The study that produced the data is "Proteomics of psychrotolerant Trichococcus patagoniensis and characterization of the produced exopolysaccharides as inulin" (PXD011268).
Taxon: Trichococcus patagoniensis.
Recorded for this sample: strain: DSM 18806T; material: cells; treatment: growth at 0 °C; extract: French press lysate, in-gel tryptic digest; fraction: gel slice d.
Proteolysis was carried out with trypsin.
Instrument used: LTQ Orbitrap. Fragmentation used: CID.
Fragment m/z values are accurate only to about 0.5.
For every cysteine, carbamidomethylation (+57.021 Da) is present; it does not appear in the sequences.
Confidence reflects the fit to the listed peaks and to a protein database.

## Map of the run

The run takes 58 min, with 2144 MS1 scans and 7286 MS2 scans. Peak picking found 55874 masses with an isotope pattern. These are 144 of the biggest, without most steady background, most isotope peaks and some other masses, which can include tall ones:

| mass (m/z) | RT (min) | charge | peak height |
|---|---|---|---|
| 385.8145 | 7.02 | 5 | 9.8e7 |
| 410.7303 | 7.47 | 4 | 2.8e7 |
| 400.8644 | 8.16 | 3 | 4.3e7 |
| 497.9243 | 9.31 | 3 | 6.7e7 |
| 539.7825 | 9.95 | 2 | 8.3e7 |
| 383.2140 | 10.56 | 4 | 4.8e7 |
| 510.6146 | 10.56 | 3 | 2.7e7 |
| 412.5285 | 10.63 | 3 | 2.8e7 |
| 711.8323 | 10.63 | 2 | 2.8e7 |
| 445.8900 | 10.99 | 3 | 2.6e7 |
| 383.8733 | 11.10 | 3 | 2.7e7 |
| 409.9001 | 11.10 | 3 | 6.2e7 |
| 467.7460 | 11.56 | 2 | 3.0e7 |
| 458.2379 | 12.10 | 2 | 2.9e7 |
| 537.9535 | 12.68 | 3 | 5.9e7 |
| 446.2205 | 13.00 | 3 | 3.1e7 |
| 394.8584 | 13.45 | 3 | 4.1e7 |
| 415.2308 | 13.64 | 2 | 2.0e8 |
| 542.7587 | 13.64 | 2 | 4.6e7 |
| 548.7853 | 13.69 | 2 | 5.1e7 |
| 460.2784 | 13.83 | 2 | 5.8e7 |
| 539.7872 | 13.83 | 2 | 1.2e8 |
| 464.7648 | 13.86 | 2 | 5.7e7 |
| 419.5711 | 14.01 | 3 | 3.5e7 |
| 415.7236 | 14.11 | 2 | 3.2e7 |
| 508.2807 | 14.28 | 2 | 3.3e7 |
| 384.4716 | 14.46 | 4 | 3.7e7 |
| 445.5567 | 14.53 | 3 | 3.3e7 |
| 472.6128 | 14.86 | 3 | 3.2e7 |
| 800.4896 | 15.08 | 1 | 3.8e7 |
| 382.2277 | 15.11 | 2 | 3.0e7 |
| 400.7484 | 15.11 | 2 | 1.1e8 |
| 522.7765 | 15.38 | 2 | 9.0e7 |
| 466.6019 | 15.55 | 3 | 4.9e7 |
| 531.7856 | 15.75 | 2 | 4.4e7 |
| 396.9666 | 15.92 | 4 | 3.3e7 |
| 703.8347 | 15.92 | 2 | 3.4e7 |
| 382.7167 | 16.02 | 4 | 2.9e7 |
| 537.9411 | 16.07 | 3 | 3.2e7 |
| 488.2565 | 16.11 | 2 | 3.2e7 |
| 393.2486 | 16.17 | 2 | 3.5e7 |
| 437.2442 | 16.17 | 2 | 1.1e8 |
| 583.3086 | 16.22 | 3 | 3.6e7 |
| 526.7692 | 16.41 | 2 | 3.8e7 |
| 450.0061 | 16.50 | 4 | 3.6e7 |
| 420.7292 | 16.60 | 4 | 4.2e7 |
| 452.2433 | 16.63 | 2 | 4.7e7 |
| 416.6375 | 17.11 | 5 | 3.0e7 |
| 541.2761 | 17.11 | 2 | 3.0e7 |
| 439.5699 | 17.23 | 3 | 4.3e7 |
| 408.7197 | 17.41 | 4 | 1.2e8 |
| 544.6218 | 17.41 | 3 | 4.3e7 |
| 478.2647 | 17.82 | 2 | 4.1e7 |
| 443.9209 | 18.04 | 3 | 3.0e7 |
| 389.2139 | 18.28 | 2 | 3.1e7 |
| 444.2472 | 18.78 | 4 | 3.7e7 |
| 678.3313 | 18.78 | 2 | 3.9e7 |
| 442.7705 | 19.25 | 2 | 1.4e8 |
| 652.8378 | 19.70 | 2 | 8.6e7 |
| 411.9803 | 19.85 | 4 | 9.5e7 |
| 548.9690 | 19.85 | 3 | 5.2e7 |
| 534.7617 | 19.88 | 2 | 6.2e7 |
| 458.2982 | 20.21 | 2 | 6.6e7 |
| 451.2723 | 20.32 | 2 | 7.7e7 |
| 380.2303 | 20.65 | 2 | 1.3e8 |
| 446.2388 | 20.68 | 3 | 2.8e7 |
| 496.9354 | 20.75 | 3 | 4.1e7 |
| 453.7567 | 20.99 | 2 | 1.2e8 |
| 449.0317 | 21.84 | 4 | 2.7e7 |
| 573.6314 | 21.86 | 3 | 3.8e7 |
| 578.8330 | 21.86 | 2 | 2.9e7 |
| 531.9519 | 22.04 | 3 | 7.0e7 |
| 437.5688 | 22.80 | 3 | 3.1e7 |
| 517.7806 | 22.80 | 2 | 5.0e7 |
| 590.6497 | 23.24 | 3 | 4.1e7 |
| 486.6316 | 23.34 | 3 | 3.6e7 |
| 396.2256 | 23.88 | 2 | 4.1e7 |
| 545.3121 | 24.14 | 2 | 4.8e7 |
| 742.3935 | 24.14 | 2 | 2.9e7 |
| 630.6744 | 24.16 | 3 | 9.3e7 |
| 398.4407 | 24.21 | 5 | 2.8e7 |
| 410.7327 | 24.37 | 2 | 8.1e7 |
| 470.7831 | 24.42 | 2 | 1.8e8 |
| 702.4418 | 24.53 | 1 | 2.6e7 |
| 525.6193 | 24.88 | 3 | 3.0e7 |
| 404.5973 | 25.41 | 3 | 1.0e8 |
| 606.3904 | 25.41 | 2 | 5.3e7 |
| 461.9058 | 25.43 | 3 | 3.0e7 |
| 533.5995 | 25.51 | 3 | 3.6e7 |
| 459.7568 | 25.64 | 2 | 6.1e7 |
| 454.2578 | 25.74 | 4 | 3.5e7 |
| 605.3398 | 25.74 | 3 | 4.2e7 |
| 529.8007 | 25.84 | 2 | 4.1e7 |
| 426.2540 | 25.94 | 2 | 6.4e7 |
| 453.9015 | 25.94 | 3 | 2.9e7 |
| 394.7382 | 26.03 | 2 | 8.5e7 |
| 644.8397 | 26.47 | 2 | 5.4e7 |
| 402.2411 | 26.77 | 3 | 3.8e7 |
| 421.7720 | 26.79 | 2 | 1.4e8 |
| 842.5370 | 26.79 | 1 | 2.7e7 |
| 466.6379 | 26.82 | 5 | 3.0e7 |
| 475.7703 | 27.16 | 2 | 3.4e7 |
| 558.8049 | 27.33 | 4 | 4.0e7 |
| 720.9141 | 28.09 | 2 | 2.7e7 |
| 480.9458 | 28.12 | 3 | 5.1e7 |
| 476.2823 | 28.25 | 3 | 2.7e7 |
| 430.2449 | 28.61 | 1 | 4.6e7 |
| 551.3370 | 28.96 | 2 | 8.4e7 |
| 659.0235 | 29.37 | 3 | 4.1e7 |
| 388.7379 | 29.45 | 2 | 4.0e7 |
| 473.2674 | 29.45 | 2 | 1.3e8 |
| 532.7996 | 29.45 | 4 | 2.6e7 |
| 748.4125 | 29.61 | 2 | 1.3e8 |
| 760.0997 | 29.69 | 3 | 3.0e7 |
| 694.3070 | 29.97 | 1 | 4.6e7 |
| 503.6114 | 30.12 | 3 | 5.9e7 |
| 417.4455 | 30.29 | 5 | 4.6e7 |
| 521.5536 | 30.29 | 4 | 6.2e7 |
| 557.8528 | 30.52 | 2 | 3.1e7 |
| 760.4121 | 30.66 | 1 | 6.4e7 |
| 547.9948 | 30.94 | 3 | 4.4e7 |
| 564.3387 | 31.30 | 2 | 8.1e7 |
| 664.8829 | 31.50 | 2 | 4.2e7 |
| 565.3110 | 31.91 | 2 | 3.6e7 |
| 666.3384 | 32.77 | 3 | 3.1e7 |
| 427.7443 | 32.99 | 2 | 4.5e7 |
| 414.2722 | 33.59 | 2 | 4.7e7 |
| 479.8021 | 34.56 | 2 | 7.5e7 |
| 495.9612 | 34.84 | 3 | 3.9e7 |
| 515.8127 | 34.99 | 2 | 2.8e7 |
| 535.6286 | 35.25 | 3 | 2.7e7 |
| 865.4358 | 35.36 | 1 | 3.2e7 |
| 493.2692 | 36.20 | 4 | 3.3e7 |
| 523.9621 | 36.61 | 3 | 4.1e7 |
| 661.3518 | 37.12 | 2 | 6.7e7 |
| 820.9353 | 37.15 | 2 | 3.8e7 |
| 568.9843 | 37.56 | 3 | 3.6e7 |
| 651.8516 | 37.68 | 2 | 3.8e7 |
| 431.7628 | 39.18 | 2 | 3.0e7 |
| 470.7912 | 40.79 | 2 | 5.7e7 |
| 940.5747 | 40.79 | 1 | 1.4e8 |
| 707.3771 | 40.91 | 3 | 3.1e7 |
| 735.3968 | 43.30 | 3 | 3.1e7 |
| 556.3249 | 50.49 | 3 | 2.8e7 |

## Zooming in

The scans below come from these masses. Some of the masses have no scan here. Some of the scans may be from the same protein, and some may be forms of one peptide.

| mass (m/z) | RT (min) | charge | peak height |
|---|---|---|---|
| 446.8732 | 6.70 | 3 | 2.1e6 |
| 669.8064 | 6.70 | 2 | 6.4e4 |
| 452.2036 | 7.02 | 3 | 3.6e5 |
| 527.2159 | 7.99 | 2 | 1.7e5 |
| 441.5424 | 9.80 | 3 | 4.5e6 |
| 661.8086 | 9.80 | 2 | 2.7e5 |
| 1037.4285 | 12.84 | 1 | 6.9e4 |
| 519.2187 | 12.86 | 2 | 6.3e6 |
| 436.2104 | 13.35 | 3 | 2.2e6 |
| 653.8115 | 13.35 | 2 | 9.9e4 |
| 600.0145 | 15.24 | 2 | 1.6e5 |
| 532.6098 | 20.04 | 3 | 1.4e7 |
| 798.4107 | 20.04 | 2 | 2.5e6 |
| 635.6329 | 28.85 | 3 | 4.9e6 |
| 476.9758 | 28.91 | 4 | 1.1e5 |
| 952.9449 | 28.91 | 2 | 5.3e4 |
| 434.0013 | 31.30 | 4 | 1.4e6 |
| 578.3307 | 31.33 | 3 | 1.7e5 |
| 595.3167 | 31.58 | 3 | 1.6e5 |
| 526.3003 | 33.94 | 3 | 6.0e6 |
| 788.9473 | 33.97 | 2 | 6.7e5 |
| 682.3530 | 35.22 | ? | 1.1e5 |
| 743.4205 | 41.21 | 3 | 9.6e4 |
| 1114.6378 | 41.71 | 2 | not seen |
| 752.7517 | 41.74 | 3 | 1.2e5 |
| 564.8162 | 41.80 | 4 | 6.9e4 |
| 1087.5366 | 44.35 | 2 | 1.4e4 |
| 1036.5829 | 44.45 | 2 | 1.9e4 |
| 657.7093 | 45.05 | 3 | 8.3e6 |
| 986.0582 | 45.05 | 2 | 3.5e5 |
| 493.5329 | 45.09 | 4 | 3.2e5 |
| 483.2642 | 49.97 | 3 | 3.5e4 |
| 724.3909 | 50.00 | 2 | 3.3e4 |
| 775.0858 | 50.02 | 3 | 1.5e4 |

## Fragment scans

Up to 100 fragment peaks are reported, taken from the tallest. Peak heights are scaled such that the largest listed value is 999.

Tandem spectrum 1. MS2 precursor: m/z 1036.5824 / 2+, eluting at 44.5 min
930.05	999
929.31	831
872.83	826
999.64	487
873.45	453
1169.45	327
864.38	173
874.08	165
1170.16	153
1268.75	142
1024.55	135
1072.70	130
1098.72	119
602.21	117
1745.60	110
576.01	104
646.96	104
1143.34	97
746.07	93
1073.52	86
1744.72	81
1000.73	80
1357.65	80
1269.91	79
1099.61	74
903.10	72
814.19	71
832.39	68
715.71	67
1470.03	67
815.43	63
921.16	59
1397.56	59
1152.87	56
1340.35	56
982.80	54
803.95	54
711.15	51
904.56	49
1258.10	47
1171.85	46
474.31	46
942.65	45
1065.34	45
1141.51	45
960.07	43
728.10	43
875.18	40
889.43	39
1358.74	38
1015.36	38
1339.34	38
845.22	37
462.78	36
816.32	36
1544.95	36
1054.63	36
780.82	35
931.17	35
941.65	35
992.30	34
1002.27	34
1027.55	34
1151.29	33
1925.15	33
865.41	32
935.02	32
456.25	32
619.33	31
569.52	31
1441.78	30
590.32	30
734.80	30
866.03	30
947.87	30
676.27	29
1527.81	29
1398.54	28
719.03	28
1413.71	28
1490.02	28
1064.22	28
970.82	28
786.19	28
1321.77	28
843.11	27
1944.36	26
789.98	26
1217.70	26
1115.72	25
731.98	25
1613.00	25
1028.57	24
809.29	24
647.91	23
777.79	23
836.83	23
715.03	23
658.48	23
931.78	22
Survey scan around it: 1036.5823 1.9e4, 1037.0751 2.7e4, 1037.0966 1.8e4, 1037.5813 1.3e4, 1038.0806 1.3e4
Fragment ions:
y5 602.21
y16++ 872.83
y17++ 929.31
y8 942.65
y9 999.64
y9 isotope 1000.73
y10 1098.72
y10 isotope 1099.61
y11 1169.45
y12 1268.75
y12 isotope 1269.91
b13 1357.65
b13 isotope 1358.74
b15 1527.81
y16 1744.72
Best candidate: VDIPSYEVAVGQVIGLREK (confidence 99%)

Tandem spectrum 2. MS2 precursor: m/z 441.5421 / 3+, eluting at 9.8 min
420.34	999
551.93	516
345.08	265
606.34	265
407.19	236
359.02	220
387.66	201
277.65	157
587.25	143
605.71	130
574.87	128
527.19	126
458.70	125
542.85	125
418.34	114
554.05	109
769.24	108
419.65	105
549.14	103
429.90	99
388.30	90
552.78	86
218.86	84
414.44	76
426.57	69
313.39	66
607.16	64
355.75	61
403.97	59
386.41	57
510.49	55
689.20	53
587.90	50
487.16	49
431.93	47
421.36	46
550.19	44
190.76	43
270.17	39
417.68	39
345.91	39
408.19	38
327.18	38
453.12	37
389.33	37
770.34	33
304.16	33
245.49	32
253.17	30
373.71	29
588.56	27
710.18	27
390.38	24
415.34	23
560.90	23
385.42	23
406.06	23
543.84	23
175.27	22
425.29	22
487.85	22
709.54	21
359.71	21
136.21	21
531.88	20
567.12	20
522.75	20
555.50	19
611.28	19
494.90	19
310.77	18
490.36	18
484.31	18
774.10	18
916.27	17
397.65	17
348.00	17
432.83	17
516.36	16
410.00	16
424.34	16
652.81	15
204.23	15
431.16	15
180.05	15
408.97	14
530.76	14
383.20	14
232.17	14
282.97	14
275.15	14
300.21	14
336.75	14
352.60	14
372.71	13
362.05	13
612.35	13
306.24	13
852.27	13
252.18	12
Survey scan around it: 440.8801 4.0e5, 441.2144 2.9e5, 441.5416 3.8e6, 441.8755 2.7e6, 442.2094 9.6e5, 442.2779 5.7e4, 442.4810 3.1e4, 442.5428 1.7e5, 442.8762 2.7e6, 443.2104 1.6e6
Fragment ions:
b2 270.17
b4++ 277.65
y2 304.16
b5++ 359.02
b6++ 387.66
b3 407.19
b3 isotope 408.19
y3 418.34
b7++ 453.12
y7++ 458.70
y8++ 527.19
y4 549.14
y4 isotope 550.19
b4 554.05
b9++ 574.87
y9++ 605.71
y5 606.34
y5 isotope 607.16
y6 769.24
y6 isotope 770.34
Best candidate: LRHM[Oxidation]YGMNER (confidence 99%)

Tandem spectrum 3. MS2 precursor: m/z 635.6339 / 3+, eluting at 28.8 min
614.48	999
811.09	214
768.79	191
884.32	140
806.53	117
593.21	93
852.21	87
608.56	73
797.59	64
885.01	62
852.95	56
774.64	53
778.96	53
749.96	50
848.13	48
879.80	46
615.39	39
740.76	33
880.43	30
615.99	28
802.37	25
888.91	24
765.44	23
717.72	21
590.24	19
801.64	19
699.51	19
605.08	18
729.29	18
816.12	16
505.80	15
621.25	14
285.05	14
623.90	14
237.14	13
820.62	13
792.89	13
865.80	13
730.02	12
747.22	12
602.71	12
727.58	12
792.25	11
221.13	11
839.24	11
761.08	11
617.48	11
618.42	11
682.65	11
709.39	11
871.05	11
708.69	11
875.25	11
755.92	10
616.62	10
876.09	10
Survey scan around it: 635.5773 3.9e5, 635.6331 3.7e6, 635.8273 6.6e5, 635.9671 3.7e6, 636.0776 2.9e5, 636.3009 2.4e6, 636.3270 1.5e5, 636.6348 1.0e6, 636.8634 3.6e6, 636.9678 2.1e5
Fragment ions:
b12++ 749.96
b13++ 806.53
y13++ 811.09
b14++ 879.80
y14++ 884.32
Best candidate: HM[Oxidation]YGM[Oxidation]NERQFATLFK (confidence 99%)

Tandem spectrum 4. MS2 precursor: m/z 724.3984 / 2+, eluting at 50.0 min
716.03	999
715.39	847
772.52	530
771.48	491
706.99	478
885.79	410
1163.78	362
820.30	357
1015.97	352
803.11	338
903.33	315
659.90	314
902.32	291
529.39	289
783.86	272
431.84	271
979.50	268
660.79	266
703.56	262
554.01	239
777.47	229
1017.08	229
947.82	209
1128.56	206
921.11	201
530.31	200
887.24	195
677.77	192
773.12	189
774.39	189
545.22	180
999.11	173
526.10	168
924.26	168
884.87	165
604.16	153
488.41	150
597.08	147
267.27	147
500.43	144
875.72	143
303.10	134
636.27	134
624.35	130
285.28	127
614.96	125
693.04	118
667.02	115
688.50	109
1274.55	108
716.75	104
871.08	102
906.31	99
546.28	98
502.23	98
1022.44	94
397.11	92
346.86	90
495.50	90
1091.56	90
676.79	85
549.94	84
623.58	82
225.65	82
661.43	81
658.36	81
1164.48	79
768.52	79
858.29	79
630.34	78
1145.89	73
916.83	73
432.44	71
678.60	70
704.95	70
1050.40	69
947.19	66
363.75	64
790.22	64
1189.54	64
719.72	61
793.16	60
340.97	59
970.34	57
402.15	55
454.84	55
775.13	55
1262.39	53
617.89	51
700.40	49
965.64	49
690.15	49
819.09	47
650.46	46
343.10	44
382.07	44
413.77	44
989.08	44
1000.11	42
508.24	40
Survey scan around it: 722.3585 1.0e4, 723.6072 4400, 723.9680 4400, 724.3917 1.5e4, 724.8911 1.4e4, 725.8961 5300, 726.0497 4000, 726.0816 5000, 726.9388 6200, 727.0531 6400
Fragment ions:
y2 303.10
b4-NH3 382.07
y4 545.22
y5 658.36
prec-H2O++ 715.39
y6 771.48
b7 790.22
y7 902.32
b8 903.33
y9 1163.78
Best candidate: QGVNFMILLEQR (confidence 99%)

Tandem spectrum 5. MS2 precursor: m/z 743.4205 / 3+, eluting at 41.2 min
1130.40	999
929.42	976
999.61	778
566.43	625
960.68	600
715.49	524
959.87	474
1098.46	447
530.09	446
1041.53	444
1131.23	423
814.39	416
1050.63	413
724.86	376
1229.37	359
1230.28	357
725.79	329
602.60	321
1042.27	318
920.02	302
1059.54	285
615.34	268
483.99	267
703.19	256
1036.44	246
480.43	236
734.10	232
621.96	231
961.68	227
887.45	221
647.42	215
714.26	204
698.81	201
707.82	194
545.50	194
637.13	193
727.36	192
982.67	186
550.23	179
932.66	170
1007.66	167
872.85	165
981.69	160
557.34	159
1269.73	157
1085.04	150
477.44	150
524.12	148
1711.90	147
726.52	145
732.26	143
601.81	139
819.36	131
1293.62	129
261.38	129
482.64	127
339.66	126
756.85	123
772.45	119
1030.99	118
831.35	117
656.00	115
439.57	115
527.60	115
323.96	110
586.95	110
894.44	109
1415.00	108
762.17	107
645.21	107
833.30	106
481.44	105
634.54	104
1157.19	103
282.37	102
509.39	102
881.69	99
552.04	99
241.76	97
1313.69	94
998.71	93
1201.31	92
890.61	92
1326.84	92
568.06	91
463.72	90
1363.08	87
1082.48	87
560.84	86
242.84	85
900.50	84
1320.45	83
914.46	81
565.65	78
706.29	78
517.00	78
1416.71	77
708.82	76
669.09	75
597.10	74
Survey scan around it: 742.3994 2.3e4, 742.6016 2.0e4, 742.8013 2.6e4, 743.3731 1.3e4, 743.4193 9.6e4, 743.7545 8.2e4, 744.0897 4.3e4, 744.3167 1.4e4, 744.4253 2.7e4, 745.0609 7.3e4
Relative to scan 1, this peptide measures about 156.09 Da heavier. Recurring here: that scan's y5, y9, y10, y16++ and y17++.
Fragment ions:
b9++ 530.09
y4 545.50
y10++ or y15+++ 550.23
b10++ 565.65
y5 602.60
b11++ 615.34
b13++ 707.82
y6 715.49
y7 814.39
b7 831.35
y16++ 872.85
y17++ 929.42
y9 999.61
y19++ 1036.44
b19++ 1041.53
b9 1059.54
y10 1098.46
b10 1130.40
b10 isotope 1131.23
b11 1229.37
Best candidate: RVDIPSYEVAVGQVIGLREK (confidence 99%)

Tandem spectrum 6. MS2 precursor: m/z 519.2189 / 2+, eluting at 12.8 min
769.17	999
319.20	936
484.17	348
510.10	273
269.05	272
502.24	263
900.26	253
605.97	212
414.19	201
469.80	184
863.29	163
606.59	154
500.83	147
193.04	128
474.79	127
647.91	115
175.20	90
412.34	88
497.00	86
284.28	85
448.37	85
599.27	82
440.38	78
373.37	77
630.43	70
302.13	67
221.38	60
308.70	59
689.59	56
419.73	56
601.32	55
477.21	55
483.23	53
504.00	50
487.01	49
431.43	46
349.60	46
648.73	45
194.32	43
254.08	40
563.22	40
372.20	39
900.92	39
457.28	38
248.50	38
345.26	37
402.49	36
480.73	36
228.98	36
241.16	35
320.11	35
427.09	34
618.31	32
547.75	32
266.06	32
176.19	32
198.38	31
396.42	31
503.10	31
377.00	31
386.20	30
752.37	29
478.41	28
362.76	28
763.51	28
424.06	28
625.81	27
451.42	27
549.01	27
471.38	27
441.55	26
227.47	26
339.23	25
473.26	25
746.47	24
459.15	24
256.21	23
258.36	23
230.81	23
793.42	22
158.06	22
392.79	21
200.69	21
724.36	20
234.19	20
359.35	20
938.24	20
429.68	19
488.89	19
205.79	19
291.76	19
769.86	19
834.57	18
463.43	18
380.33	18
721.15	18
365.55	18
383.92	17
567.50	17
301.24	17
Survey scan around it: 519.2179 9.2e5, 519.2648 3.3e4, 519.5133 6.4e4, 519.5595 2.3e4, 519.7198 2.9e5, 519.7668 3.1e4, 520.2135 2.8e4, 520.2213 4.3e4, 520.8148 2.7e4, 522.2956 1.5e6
Relative to scan 2, this peptide measures about 285.18 Da lighter. The peaks in common include scan 2's y5 and y6. Moved by the same mass: scan 2's b4 to 269.05 (b2 here).
Fragment ions:
y1-NH3 158.06
y1 175.20
b2 269.05
b3-H2O 414.19
prec-H2O++ 510.10
y5 605.97
y6 769.17
b7 863.29
y7 900.26
Best candidate: HMYGMNER (confidence 95%)

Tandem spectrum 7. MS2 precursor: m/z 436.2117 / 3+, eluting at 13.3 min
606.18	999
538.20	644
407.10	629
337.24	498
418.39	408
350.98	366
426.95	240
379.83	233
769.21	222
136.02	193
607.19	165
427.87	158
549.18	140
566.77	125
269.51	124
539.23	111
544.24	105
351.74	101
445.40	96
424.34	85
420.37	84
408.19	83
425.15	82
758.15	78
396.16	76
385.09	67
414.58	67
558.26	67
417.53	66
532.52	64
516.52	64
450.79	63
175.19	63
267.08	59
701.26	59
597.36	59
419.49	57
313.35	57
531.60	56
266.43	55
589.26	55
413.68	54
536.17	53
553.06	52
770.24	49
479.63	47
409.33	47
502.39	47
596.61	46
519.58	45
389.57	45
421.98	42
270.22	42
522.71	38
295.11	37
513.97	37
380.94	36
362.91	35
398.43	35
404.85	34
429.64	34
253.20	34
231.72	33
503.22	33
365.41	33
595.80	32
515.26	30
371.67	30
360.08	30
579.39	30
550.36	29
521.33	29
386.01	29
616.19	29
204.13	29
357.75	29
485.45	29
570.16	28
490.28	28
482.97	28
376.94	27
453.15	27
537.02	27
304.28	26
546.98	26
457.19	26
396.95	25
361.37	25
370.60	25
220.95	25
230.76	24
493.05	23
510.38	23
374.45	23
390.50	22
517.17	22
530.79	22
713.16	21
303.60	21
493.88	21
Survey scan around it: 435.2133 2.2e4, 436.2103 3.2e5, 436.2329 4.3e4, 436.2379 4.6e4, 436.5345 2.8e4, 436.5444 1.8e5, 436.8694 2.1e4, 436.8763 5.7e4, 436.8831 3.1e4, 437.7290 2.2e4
Against scan 2, the neutral mass is about 15.99 Da lighter. Shared peaks include scan 2's b3, y4, y5 and y6. Moved by the same mass, divided by the ion's charge: that scan's b4 to 538.20, b4++ to 269.51, b5++ to 350.98, b6++ to 379.83, b7++ to 445.40.
Fragment ions:
imm(Y) 136.02
b4++ 269.51
b5++ 350.98
b6++ 379.83
b3 407.10
b3 isotope 408.19
b7++ 445.40
b4 538.20
b4 isotope 539.23
y4 549.18
y4 isotope 550.36
b9++ 566.77
y5 606.18
y5 isotope 607.19
b5 701.26
y6 769.21
y6 isotope 770.24
Best candidate: LRHMYGMNER (confidence 99%)

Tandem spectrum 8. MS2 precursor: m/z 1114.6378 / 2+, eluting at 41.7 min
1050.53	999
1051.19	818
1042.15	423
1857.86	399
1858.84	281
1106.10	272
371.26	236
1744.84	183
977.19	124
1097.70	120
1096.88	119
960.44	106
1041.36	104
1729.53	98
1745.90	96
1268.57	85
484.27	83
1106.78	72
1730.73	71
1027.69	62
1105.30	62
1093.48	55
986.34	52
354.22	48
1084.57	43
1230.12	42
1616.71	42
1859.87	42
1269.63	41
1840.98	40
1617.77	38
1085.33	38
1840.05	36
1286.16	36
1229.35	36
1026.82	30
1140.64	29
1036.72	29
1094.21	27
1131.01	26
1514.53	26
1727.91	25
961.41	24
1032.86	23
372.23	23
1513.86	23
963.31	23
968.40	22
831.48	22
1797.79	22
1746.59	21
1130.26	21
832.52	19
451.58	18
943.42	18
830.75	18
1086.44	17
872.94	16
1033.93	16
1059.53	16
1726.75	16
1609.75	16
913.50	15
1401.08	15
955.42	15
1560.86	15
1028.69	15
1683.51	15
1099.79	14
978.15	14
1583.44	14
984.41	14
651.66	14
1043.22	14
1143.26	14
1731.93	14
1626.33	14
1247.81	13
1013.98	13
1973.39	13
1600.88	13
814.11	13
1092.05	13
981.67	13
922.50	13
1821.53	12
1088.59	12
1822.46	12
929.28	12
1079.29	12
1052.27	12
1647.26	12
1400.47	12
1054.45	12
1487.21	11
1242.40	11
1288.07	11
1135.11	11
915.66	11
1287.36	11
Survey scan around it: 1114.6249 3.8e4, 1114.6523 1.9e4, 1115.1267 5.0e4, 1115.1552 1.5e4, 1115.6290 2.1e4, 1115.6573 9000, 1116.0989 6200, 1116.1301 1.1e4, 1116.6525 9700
Fragment ions:
b3-NH3 354.22
b3 371.26
b3 isotope 372.23
b4 484.27
b7 831.48
b8 960.44
b8 isotope 961.41
b18++ 977.19
y19-H2O++ 1027.69
y19++ 1036.72
b9-H2O 1041.36
y12 or b12-H2O 1268.57
b14 1513.86
y16-NH3 1727.91
y16 1744.84
y16 isotope 1745.90
y17-H2O 1840.05
y17 1857.86
y17 isotope 1858.84
Best candidate: RVDIPSYEVAVGQVIGLREK (confidence 99%)

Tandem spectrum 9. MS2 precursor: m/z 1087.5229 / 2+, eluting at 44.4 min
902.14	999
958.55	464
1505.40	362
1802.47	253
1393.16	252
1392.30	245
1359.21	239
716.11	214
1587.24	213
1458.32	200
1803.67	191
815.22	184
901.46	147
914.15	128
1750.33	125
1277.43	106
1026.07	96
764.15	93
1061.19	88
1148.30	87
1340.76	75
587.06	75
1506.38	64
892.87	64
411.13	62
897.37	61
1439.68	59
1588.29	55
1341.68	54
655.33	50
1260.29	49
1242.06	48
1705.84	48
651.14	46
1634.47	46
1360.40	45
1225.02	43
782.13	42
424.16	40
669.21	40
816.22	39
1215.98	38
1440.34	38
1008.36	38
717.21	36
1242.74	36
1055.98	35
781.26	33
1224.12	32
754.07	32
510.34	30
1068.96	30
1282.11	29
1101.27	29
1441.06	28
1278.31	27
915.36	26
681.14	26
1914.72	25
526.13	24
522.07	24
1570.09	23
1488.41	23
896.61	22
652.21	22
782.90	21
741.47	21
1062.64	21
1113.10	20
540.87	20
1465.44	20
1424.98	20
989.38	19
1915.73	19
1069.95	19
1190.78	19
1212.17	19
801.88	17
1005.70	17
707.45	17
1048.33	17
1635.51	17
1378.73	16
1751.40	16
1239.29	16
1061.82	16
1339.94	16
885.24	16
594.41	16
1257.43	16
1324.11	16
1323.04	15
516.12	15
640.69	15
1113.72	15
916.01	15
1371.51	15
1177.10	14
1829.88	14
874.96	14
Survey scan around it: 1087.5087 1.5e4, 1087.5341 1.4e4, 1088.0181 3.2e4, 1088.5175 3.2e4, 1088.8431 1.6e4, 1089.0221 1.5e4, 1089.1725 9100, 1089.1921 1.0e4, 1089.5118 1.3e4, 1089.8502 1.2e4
Fragment ions:
b5-H2O 522.07
y4 587.06
b6-H2O 651.14
b6-H2O isotope 652.21
b6 669.21
y5 716.11
y5 isotope 717.21
a7 754.07
b7-H2O 764.15
b7 782.13
y6 815.22
y6 isotope 816.22
y15++ 902.14
y7 914.15
y16++ 958.55
b9 1026.07
y8 1061.19
b10 1113.10
y9 1148.30
y10 1277.43
y10 isotope 1278.31
b12 1359.21
b12 isotope 1360.40
y11 1392.30
y11 isotope 1393.16
b13-H2O 1440.34
b13 1458.32
y12-NH3 1488.41
y12 1505.40
y12 isotope 1506.38
y13 1634.47
y13 isotope 1635.51
b15 1750.33
b15 isotope 1751.40
y15 1802.47
Best candidate: EELPAEIDESFVVEYYNK (confidence 99%)

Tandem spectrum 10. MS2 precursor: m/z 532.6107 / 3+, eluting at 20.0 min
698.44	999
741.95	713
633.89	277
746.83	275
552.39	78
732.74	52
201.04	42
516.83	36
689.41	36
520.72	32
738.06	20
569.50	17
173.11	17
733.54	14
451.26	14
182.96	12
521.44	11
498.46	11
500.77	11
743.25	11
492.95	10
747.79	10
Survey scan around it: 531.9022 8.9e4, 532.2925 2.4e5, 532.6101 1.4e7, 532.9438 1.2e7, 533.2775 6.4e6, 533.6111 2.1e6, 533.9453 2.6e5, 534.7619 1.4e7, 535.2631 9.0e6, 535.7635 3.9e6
Fragment ions:
b2 201.04
y8++ 516.83
y9++ 552.39
y10++ 633.89
y11-H2O++ 689.41
y11++ 698.44
y12-H2O++ 732.74
y12++ 741.95
Best candidate: LSEYAMQLQEKQK (confidence 99%)

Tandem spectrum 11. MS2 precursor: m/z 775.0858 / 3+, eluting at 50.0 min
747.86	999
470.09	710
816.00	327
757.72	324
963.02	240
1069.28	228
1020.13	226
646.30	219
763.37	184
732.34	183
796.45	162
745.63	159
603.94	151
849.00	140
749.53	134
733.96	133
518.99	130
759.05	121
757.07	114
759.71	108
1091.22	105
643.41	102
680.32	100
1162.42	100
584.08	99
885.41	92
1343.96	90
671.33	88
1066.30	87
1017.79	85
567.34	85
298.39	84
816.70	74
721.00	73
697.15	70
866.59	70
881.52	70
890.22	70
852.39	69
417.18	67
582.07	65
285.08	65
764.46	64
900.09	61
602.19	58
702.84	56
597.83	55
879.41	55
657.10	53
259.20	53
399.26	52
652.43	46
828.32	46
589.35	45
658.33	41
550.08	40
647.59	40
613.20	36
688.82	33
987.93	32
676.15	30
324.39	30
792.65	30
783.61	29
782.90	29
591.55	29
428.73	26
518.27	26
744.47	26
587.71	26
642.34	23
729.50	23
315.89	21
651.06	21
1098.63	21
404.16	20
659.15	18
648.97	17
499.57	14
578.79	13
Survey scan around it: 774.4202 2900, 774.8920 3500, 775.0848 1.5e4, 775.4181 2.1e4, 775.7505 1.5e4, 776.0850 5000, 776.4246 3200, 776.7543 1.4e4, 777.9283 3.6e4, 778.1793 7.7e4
Fragment ions:
b3 285.08
b4 399.26
y9++ 582.07
y10++ 646.30
y11++ 702.84
y12++ 759.71
y13++ 816.00
b15-H2O++ 885.41
y15++ 963.02
y16++ 1020.13
b18-H2O++ 1066.30
y9 1162.42
Best candidate: QGVNFM[Oxidation]ILLEQRLDNVVYR (confidence 80%) / other (confidence 20%)

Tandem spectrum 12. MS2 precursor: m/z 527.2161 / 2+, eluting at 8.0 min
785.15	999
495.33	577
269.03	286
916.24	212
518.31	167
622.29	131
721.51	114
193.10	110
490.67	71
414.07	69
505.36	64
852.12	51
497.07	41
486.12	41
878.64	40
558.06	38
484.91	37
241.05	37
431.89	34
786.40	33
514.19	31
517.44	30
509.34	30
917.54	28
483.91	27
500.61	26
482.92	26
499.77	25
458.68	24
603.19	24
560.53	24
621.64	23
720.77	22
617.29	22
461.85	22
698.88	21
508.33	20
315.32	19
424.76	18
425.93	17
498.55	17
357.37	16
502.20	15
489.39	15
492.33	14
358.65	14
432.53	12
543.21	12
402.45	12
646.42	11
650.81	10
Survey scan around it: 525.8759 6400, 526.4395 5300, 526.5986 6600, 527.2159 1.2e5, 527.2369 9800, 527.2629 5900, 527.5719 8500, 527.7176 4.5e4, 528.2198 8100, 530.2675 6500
Compared with scan 6, this peptide measures about 15.99 Da heavier. Shared peaks include that scan's b2. Moved by the same mass: scan 6's y5 to 622.29, y6 to 785.15, y7 to 916.24.
Fragment ions:
a2 241.05
b2 269.03
b3-H2O 414.07
y7++ 458.68
prec-H2O++ 518.31
y5 622.29
y6 785.15
y7 916.24
Best candidate: HMYGM[Oxidation]NER (confidence 95%)

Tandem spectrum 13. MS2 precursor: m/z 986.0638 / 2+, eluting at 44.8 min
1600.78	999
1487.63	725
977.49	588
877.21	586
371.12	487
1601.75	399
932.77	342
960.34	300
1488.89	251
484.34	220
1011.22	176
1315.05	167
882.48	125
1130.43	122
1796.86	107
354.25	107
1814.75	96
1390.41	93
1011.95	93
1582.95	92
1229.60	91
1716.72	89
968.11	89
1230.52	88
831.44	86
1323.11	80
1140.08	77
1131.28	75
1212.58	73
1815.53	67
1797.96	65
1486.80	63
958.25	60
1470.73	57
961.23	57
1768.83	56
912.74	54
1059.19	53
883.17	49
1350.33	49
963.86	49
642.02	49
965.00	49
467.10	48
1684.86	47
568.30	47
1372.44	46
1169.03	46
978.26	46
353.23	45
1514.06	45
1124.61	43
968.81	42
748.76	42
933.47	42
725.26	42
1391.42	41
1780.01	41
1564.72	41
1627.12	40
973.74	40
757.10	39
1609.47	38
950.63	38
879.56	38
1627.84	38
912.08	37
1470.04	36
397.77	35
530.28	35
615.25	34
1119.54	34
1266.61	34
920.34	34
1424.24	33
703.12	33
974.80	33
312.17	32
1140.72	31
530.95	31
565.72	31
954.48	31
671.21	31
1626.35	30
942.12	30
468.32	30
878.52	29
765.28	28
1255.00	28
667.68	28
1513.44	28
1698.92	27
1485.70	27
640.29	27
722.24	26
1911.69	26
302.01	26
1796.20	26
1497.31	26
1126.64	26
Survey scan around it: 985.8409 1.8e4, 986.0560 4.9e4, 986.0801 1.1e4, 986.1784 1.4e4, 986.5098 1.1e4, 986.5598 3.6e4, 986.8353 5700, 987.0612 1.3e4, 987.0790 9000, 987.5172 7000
Compared with scan 5, the neutral mass is about 257.13 Da lighter. The peaks in common include that scan's b7, b10 and b11.
Fragment ions:
b3-NH3 354.25
b3 371.12
b4-NH3 467.10
b4 484.34
a6 640.29
y7-NH3 725.26
b7 831.44
b8 960.34
b8 isotope 961.23
y10 1011.22
b10 1130.43
b10 isotope 1131.28
b11-NH3 1212.58
b11 1229.60
b11 isotope 1230.52
y13 1390.41
y13 isotope 1391.42
y14-NH3 1470.73
a14 1485.70
y14 1487.63
y15 1600.78
y15 isotope 1601.75
a17 1768.83
b17 1796.86
y17 1814.75
Best candidate: RVDIPSYEVAVGQVIGLR (confidence 99%)

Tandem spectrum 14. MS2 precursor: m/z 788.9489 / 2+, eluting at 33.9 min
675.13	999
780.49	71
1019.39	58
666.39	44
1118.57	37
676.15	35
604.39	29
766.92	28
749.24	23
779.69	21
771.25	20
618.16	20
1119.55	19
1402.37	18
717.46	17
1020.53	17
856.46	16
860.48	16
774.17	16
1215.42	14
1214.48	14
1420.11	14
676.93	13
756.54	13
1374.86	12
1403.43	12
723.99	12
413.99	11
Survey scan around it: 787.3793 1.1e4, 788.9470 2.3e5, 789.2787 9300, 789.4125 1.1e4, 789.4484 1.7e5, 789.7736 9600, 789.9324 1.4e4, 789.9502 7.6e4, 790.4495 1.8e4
Fragment ions:
y6 604.39
y11++ 618.16
y12++ 675.13
b7 860.48
y10-NH3 1118.57
y10-NH3 isotope 1119.55
Best candidate: LDNVVYRLGLASTR (confidence 90%)

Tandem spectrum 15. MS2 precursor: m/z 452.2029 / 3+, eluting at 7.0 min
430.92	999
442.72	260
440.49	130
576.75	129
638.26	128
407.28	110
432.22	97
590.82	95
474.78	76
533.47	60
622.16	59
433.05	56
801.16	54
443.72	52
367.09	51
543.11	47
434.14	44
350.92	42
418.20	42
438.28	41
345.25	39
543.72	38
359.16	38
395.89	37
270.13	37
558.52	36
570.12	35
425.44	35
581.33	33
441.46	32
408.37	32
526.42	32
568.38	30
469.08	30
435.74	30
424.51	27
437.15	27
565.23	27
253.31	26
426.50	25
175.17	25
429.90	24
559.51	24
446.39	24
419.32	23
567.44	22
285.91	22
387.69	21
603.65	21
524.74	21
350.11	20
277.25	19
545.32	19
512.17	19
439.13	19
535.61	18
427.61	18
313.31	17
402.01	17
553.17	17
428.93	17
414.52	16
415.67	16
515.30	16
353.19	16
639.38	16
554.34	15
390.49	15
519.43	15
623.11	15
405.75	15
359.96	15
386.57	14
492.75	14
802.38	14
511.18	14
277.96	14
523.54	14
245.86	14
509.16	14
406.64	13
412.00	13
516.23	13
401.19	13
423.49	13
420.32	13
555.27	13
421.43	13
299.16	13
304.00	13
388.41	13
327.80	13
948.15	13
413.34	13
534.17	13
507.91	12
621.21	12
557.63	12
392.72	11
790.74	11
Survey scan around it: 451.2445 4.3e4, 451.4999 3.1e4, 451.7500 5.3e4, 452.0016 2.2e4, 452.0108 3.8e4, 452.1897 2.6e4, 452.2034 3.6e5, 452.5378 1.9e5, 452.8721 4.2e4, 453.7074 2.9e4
Against scan 2, this peptide measures about 31.98 Da heavier. The peaks in common include scan 2's b2, b3 and y3. Moved by the same mass, divided by the ion's charge: scan 2's b9++ to 590.82, y7++ to 474.78.
Fragment ions:
y1 175.17
b2 270.13
b6++ 395.89
b3 407.28
b3 isotope 408.37
y3 418.20
y7++ 474.78
b8++ 526.42
y4 565.23
b4 570.12
b9++ 590.82
y5 622.16
y5 isotope 623.11
Best candidate: LRHM[Dioxidation]YGM[Oxidation]NER (confidence 90%)

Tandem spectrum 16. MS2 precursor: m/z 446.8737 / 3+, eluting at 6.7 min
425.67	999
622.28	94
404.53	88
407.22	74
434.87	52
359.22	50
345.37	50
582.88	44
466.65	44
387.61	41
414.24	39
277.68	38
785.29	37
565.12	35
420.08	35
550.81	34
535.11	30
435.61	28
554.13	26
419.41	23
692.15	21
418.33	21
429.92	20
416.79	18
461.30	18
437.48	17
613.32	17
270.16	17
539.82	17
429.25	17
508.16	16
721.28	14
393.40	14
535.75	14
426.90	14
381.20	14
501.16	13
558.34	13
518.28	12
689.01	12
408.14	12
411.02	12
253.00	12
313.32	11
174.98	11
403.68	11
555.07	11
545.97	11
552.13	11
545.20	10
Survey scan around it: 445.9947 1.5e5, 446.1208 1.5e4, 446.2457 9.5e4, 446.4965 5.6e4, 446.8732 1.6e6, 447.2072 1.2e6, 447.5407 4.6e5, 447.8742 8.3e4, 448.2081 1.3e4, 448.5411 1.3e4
Compared with scan 2, this peptide measures about 15.99 Da heavier. Shared peaks include scan 2's b3, b4, b4++, b5++, b6++ and y3. Moved by the same mass, divided by the ion's charge: that scan's b9++ to 582.88, y4 to 565.12, y5 to 622.28, y6 to 785.29, y7++ to 466.65.
Fragment ions:
b4++ 277.68
b5++ 359.22
b6++ 387.61
b3 407.22
b3 isotope 408.14
y3 418.33
y7++ 466.65
y8++ 535.11
b4 554.13
b4 isotope 555.07
y4 565.12
b9++ 582.88
y5 622.28
y6 785.29
Best candidate: LRHM[Oxidation]YGM[Oxidation]NER (confidence 99%)

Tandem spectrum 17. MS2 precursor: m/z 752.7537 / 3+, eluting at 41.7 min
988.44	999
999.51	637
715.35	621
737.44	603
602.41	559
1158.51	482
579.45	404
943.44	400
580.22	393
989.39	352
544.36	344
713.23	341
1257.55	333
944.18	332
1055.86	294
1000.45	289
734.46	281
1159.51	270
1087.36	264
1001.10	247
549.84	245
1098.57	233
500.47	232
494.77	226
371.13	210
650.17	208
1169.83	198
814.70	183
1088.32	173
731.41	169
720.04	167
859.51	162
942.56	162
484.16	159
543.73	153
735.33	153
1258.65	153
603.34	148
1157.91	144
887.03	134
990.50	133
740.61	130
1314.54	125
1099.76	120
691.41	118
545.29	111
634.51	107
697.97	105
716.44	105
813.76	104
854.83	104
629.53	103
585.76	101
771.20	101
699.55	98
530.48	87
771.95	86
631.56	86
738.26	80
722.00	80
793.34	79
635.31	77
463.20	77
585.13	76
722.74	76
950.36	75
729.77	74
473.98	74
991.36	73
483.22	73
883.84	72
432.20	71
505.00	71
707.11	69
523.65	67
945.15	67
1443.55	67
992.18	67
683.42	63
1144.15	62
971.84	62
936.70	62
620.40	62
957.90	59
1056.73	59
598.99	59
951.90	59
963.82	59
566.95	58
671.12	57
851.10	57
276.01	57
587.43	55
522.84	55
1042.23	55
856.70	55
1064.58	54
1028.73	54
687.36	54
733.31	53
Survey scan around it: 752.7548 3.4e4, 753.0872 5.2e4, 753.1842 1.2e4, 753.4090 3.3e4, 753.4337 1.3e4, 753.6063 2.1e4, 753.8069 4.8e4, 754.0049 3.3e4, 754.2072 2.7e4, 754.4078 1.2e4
Compared with scan 8, the neutral mass is about 27.98 Da heavier. The peaks in common include scan 8's b3 and b4. Moved by the same mass: scan 8's b8 to 988.44.
Fragment ions:
y2 276.01
b3 371.13
y3 432.20
b4 484.16
b8++ 494.77
y9++ 500.47
b9++ 544.36
y4 545.29
y10++ 549.84
b10++ 579.45
y11++ or y16-H2O+++ 585.76
y5 602.41
y5 isotope 603.34
b11++ or y17+++ 629.53
y13++ 699.55
y6 715.35
y6 isotope 716.44
b13++ 722.00
b14++ 771.20
y16++ 887.03
y8 942.56
y17++ 943.44
b8 988.44
b8 isotope 989.39
y9 999.51
y9 isotope 1000.45
y18++ 1001.10
b19++ 1055.86
b9 1087.36
b9 isotope 1088.32
y10 1098.57
y10 isotope 1099.76
b10 1158.51
b10 isotope 1159.51
b11 1257.55
b11 isotope 1258.65
b12 1314.54
Best candidate: RVDIPS[Formyl]YEVAVGQVIGLREK (confidence 85%) / other (confidence 15%)

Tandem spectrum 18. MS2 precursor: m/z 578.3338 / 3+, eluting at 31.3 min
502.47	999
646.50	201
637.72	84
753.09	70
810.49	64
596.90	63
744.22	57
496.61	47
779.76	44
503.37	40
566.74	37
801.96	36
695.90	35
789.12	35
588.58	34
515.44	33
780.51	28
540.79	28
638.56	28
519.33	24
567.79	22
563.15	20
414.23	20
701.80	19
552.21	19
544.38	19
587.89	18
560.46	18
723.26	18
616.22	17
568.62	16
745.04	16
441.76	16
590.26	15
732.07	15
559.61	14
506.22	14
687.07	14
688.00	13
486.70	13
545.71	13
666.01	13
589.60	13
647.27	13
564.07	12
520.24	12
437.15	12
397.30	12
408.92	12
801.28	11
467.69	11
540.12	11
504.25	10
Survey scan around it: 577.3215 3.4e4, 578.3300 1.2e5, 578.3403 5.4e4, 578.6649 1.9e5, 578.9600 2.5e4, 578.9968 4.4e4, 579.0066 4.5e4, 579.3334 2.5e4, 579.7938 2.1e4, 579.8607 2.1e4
Fragment ions:
y13+++ 502.47
y9++ 515.44
y4 519.33
y10++ 596.90
y11-H2O++ or y11-NH3++ 637.72
y11++ 646.50
y12++ 695.90
y13++ 753.09
y14++ 810.49
Best candidate: LDNVVYRLGLASTRR (confidence 99%)

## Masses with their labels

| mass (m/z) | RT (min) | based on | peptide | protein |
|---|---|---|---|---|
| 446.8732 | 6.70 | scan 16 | LRHM[Oxidation]YGM[Oxidation]NER | rpsD |
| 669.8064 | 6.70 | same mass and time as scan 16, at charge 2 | LRHM[Oxidation]YGM[Oxidation]NER | rpsD |
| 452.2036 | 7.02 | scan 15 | LRHM[Dioxidation]YGM[Oxidation]NER | rpsD |
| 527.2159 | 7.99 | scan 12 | HMYGM[Oxidation]NER | rpsD |
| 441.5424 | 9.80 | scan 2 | LRHM[Oxidation]YGMNER | rpsD |
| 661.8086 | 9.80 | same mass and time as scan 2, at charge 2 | LRHM[Oxidation]YGMNER | rpsD |
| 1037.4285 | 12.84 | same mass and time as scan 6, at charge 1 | HMYGMNER | rpsD |
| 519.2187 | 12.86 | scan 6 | HMYGMNER | rpsD |
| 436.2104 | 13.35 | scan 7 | LRHMYGMNER | rpsD |
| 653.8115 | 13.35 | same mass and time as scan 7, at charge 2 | LRHMYGMNER | rpsD |
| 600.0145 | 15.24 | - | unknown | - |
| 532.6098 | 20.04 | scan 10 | LSEYAMQLQEKQK | rpsD |
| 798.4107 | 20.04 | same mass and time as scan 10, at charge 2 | LSEYAMQLQEKQK | rpsD |
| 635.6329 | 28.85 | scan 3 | HM[Oxidation]YGM[Oxidation]NERQFATLFK | rpsD |
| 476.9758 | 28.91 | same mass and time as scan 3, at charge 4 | HM[Oxidation]YGM[Oxidation]NERQFATLFK | rpsD |
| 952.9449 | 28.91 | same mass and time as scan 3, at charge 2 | HM[Oxidation]YGM[Oxidation]NERQFATLFK | rpsD |
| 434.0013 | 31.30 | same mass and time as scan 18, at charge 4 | LDNVVYRLGLASTRR | rpsD |
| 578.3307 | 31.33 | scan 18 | LDNVVYRLGLASTRR | rpsD |
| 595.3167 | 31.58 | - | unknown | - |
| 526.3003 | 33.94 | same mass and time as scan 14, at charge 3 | LDNVVYRLGLASTR | rpsD |
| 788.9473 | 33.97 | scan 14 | LDNVVYRLGLASTR | rpsD |
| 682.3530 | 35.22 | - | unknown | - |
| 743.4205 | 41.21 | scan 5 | RVDIPSYEVAVGQVIGLREK | rpsD |
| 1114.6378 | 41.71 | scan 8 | RVDIPSYEVAVGQVIGLREK | rpsD |
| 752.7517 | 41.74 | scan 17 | RVDIPS[Formyl]YEVAVGQVIGLREK | rpsD |
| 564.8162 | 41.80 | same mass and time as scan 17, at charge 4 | RVDIPS[Formyl]YEVAVGQVIGLREK | rpsD |
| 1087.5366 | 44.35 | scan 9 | EELPAEIDESFVVEYYNK | rpsD |
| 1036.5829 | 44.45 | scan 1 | VDIPSYEVAVGQVIGLREK | rpsD |
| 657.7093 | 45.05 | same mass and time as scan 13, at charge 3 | RVDIPSYEVAVGQVIGLR | rpsD |
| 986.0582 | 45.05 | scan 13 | RVDIPSYEVAVGQVIGLR | rpsD |
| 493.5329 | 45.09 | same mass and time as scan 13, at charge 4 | RVDIPSYEVAVGQVIGLR | rpsD |
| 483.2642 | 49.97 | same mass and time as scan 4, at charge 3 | QGVNFMILLEQR | rpsD |
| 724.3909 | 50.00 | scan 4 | QGVNFMILLEQR | rpsD |
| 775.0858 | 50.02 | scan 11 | QGVNFM[Oxidation]ILLEQRLDNVVYR (uncertain) | rpsD, if the peptide is right |

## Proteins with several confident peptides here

- Scans 1, 2, 3, 4, 5, 6, 7, 8, 9, 10, 12, 13, 14, 15, 16, 17 and 18: 11 peptides of Small ribosomal subunit protein uS4 (rpsD, A0A2T5IR70). These scans cover residues 44-73, 83-109, 126-145 and 184-201 of its 203 residues. Scan 11 may belong here too.